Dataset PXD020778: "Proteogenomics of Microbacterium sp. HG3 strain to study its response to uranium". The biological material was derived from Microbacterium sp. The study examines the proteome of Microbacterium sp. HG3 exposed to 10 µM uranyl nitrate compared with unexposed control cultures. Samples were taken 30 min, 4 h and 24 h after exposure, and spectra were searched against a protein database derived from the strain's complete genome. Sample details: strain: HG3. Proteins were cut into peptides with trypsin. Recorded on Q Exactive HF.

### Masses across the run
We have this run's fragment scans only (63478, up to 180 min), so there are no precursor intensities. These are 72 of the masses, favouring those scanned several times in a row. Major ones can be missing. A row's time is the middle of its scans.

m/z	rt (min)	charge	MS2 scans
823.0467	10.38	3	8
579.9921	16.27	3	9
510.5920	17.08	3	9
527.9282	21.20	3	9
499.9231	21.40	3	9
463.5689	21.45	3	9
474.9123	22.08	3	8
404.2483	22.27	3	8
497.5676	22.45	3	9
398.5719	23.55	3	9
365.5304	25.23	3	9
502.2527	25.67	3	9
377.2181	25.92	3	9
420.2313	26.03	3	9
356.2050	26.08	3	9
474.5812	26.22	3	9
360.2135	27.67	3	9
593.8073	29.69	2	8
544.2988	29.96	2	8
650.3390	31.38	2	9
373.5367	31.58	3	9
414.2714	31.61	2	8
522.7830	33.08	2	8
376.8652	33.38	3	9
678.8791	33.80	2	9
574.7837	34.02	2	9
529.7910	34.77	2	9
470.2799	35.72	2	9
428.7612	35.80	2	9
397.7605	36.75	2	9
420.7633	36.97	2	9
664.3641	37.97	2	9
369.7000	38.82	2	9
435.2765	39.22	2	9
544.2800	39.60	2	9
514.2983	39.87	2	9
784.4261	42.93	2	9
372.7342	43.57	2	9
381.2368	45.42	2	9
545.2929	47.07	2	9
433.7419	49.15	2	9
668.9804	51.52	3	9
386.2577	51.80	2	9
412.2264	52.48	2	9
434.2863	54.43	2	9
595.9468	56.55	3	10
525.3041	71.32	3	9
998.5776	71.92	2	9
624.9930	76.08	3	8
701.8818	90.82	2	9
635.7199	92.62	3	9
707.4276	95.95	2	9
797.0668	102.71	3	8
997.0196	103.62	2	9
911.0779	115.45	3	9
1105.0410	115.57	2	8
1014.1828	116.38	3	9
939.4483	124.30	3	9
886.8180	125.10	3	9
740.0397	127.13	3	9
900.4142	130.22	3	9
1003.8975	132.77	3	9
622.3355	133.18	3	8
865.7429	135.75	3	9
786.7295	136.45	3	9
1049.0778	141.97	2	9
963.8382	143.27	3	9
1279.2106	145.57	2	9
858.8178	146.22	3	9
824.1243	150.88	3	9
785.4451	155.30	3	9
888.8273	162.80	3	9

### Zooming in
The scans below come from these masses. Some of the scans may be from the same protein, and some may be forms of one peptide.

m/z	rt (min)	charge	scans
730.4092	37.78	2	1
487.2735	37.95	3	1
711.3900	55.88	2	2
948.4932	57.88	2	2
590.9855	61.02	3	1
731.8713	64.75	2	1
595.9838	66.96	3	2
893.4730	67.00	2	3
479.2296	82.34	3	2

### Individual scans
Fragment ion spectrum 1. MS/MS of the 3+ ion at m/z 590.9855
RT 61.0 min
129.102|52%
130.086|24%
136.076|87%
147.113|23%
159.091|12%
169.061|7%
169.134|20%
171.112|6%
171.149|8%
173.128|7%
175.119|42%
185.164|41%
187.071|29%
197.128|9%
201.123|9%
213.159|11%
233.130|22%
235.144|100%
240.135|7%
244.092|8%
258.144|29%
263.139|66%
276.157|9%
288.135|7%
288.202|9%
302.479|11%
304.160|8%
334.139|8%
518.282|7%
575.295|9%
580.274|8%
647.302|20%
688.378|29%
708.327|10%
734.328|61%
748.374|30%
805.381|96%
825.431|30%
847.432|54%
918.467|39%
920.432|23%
Ion assignments:
129.10  y1-18
130.09  y1-17
147.11  y1
197.13  a2
258.14  y2-18
276.16  y2
518.28  y4
575.30  b5
688.38  b6
748.37  y6
825.43  b7
847.43  y7
Likeliest peptide: (pyro)-QIVHNIHVVTELEEK
Assignment confidence: near certain
Probable co-eluting peptide: YVLPQFEER (2+, m/z 590.80): y1 175.12, b2 263.14, y2 304.16, y4 580.27, y5 708.33, y6 805.38, y7 918.47

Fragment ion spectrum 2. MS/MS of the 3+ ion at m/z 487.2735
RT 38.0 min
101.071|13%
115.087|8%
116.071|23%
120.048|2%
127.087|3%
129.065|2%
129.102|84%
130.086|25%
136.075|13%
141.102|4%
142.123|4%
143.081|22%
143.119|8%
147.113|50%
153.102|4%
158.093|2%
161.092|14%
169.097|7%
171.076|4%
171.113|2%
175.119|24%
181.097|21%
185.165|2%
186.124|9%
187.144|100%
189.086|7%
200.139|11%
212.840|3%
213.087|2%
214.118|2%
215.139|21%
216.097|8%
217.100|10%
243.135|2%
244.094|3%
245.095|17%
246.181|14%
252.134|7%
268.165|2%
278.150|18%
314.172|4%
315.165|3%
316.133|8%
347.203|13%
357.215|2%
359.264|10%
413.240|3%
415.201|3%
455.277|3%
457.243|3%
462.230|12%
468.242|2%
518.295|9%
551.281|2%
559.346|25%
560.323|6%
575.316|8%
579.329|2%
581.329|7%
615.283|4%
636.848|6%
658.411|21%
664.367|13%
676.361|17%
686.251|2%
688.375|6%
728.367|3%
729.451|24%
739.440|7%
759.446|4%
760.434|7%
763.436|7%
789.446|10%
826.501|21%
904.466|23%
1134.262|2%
Ion assignments:
158.09  y1-17
175.12  y1
187.14  a2
214.12  AAA internal
215.14  b2
268.17  b3-18
315.17  AKD internal
347.20  y3
357.22  b4
462.23  y4
575.32  y5
676.36  y6
789.45  y7
904.47  y8
Likeliest peptide: TLAAAKDITLDTAR
Assignment confidence: near certain
Probable co-eluting peptide: M(ox)PAVAELVK (2+, m/z 487.27): y1 147.11, b2 245.10, y2 246.18, b3 316.13, y3 359.26, b4 415.20, y5 559.35, b6 615.28, y6 658.41, b7 728.37, y7 729.45, y8 826.50

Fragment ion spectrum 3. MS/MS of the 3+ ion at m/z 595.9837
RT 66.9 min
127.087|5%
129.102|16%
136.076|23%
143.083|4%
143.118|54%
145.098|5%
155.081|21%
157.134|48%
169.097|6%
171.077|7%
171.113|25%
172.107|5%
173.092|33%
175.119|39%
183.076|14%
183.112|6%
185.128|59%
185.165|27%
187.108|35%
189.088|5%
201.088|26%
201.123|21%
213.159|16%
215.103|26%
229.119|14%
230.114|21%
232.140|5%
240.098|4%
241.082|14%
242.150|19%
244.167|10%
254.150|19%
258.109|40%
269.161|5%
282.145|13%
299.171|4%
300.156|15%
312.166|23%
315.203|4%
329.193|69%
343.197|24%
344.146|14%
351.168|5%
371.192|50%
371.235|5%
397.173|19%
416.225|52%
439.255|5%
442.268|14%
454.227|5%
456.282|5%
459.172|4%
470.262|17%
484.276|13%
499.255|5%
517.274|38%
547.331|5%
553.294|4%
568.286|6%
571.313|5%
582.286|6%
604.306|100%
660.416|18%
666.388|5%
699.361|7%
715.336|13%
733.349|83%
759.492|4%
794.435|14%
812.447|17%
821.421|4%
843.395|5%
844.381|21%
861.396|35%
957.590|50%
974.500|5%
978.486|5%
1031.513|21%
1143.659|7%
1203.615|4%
Ion assignments:
127.09  PG-28 internal
143.08  AA internal
143.12  GL-28 internal
145.10  TA-28 internal
155.08  PG internal
157.13  a2
171.08  ST-18 internal
171.11  GL internal
173.09  TA internal
175.12  y1
183.11  VT-18 internal
185.13  b2
185.17  IV-28 internal
189.09  ST internal
201.12  VT internal
213.16  IV internal
229.12  DI internal
230.11  TAG internal
232.14  y2
240.10  QE-18 internal
242.15  LQ internal
258.11  QE internal
299.17  GLQ internal
300.16  ADI internal
312.17  y3-17
329.19  y3
343.20  a4
371.19  b4
416.23  y4
456.28  a5
484.28  b5
517.27  y5
604.31  y6
666.39  b7-18
715.34  y7-18
733.35  y7
794.44  b9-18
812.45  b9
843.40  y8-18
844.38  y8-17
1031.51  y10
Likeliest peptide: IAADIVTAGLQESTSPGR
Assignment confidence: near certain

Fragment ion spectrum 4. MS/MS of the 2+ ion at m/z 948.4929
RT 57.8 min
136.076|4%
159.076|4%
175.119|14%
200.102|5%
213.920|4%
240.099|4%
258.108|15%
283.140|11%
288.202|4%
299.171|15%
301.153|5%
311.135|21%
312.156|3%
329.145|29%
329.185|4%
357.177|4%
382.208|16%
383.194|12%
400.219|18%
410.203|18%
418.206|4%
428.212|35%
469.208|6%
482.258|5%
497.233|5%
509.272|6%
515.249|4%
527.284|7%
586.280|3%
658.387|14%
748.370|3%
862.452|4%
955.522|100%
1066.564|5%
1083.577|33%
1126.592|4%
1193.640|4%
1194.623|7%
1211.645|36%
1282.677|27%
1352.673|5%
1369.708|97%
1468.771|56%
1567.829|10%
Ion assignments:
159.08  a2
175.12  y1
200.10  AQ internal
240.10  b3-18
258.11  b3
288.20  y2
299.17  GAAV internal
301.15  a4
311.14  b4-18
329.15  b4
400.22  a5
410.20  b5-18
428.21  b5
509.27  b6-18
527.28  b6
658.39  y6
955.52  y9
1066.56  y10-17
1083.58  y10
1194.62  y11-17
1211.65  y11
1282.68  y12
1352.67  y13-17
1369.71  y13
1468.77  y14
1567.83  y15
Likeliest peptide: EGAAVVSAQQPAEAAEVLR
Assignment confidence: near certain

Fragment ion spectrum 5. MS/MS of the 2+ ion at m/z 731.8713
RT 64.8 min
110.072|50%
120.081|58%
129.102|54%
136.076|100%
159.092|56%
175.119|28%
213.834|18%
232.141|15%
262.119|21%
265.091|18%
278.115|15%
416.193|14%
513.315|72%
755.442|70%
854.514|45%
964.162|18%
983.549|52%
Ion assignments:
120.08  F immonium
175.12  y1
232.14  y2
262.12  b3
416.19  b5-64
513.32  y5
755.44  y7
854.51  y8
983.55  y9
Likeliest peptide: FGGAM(ox)EVLEPALGR
Assignment confidence: very likely
Also possible: FGGAM(ox)EVLEPGIAR (long shot)
The fragments do not clearly separate these candidates.

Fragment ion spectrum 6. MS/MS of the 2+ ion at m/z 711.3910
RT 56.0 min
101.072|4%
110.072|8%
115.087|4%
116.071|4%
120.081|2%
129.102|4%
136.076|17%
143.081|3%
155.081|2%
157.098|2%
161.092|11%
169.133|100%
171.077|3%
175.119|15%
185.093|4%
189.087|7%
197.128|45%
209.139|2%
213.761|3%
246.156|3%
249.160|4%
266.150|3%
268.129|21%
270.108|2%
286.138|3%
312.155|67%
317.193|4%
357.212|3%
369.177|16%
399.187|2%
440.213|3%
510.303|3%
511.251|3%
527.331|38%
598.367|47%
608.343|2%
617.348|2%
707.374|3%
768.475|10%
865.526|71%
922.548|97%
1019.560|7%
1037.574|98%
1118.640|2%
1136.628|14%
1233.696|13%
Ion assignments:
115.09  AA-28 internal
143.08  AA internal
155.08  GP internal
157.10  SP-28 internal
161.09  a2
169.13  PV-28 internal
171.08  b2-18
175.12  y1
185.09  SP internal
189.09  b2
197.13  PV internal
246.16  y2
268.13  b3-18
270.11  DGP internal
286.14  b3
312.16  PVD internal
317.19  y3
369.18  PVDG internal
399.19  SPVD internal
510.30  y5-17
527.33  y5
598.37  y6
608.34  y13-18^2
617.35  y13^2
768.48  y8
865.53  y9
922.55  y10
1019.56  y11-18
1037.57  y11
1118.64  y12-18
1233.70  y13
Likeliest peptide: TSPVDGPGLAPLAAR
Assignment confidence: near certain

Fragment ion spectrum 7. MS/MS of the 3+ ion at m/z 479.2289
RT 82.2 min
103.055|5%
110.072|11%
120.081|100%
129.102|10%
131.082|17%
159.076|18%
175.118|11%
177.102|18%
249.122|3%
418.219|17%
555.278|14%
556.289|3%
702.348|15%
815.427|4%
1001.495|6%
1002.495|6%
Ion assignments:
110.07  H immonium
120.08  F immonium
131.08  a2
159.08  b2
175.12  y1
418.22  y3
555.28  y4
702.35  y5
815.43  y6
1001.50  y8
1002.50  y8+i
Likeliest peptide: TGFEDALFHGWR
Assignment confidence: near certain

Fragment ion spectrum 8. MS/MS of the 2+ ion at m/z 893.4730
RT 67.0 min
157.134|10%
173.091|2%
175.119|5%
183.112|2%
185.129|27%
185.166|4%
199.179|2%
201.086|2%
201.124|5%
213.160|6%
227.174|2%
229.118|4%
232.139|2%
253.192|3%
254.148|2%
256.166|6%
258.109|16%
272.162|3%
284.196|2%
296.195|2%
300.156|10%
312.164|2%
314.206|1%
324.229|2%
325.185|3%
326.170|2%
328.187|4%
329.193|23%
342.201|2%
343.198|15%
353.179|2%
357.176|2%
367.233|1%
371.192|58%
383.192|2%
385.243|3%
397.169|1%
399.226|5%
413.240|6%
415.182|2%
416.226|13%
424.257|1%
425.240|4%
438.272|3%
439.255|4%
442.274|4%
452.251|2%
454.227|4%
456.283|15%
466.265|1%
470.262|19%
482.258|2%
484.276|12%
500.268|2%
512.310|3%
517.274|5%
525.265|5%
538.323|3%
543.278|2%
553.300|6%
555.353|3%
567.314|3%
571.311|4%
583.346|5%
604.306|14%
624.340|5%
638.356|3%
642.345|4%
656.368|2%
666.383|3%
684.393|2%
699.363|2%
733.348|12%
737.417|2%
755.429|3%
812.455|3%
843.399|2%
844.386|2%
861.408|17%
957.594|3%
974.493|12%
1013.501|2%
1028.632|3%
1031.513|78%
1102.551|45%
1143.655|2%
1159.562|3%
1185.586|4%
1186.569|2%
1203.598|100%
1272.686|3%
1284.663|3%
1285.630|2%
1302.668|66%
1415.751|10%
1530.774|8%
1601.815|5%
The same neutral mass as scan 3, in a different charge state and at about the same time. Shared peaks include that scan's y1, y2, y3, y4, y5, y6, y7 and y10.
Ion assignments:
157.13  a2
173.09  TA internal
175.12  y1
183.11  VT-18 internal
185.13  b2
185.17  IV-28 internal
201.12  VT internal
213.16  IV internal
229.12  DI internal
232.14  y2
254.15  VTA-18 internal
256.17  b3
258.11  QE internal
272.16  VTA internal
296.20  IVT-18 internal
300.16  ADI internal
312.16  y3-17
314.21  IVT internal
328.19  DIV internal
329.19  y3
343.20  a4
353.18  b4-18
371.19  b4
385.24  IVTA internal
399.23  ADIV internal
416.23  y4
456.28  a5
466.27  b5-18
484.28  b5
517.27  y5
555.35  a6
583.35  b6
604.31  y6
666.38  b7-18
684.39  b7
733.35  y7
737.42  b8-18
755.43  b8
812.46  b9
843.40  y8-18
844.39  y8-17
861.41  y8
974.49  y9
1013.50  y10-18
1031.51  y10
1102.55  y11
1185.59  y12-18
1186.57  y12-17
1203.60  y12
1284.66  y13-18
1285.63  y13-17
1302.67  y13
1415.75  y14
1530.77  y15
1601.82  y16
Likeliest peptide: IAADIVTAGLQESTSPGR
Assignment confidence: near certain

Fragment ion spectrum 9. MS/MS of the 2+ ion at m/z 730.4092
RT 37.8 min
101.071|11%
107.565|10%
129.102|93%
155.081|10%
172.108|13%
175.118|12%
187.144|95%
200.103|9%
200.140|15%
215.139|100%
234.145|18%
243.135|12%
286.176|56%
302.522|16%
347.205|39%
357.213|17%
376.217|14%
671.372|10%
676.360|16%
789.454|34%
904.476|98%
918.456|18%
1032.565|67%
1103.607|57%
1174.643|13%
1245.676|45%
The same neutral mass as scan 2, in a different charge state and at about the same time. Recurring here: that scan's b2, b4, y1, y3, y6, y7 and y8.
Ion assignments:
175.12  y1
187.14  a2
200.14  AK internal
215.14  b2
286.18  b3
347.21  y3
357.21  b4
671.37  b7
676.36  y6
789.45  y7
904.48  y8
1032.57  y9
1103.61  y10
1174.64  y11
1245.68  y12
Likeliest peptide: TLAAAKDITLDTAR
Assignment confidence: near certain

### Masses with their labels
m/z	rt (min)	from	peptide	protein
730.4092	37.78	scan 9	TLAAAKDITLDTAR	-
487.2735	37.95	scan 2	TLAAAKDITLDTAR	-
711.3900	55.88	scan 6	TSPVDGPGLAPLAAR	-
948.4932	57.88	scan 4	EGAAVVSAQQPAEAAEVLR	tetrahydrofolate synthase (A0AAD3X5H5)
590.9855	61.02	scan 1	(pyro)-QIVHNIHVVTELEEK	ispH
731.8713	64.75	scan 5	FGGAM(ox)EVLEPALGR	-
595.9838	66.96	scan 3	IAADIVTAGLQESTSPGR	tetrahydrofolate synthase (A0AAD3X5H5)
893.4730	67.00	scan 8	IAADIVTAGLQESTSPGR	tetrahydrofolate synthase (A0AAD3X5H5)
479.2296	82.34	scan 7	TGFEDALFHGWR	-

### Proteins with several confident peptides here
- Scans 3, 4 and 8: 2 peptides of tetrahydrofolate synthase (F6W70_09865, A0AAD3X5H5, Microbacterium maritypicum). These scans cover residues 199-217 and 291-308 of its 450 residues.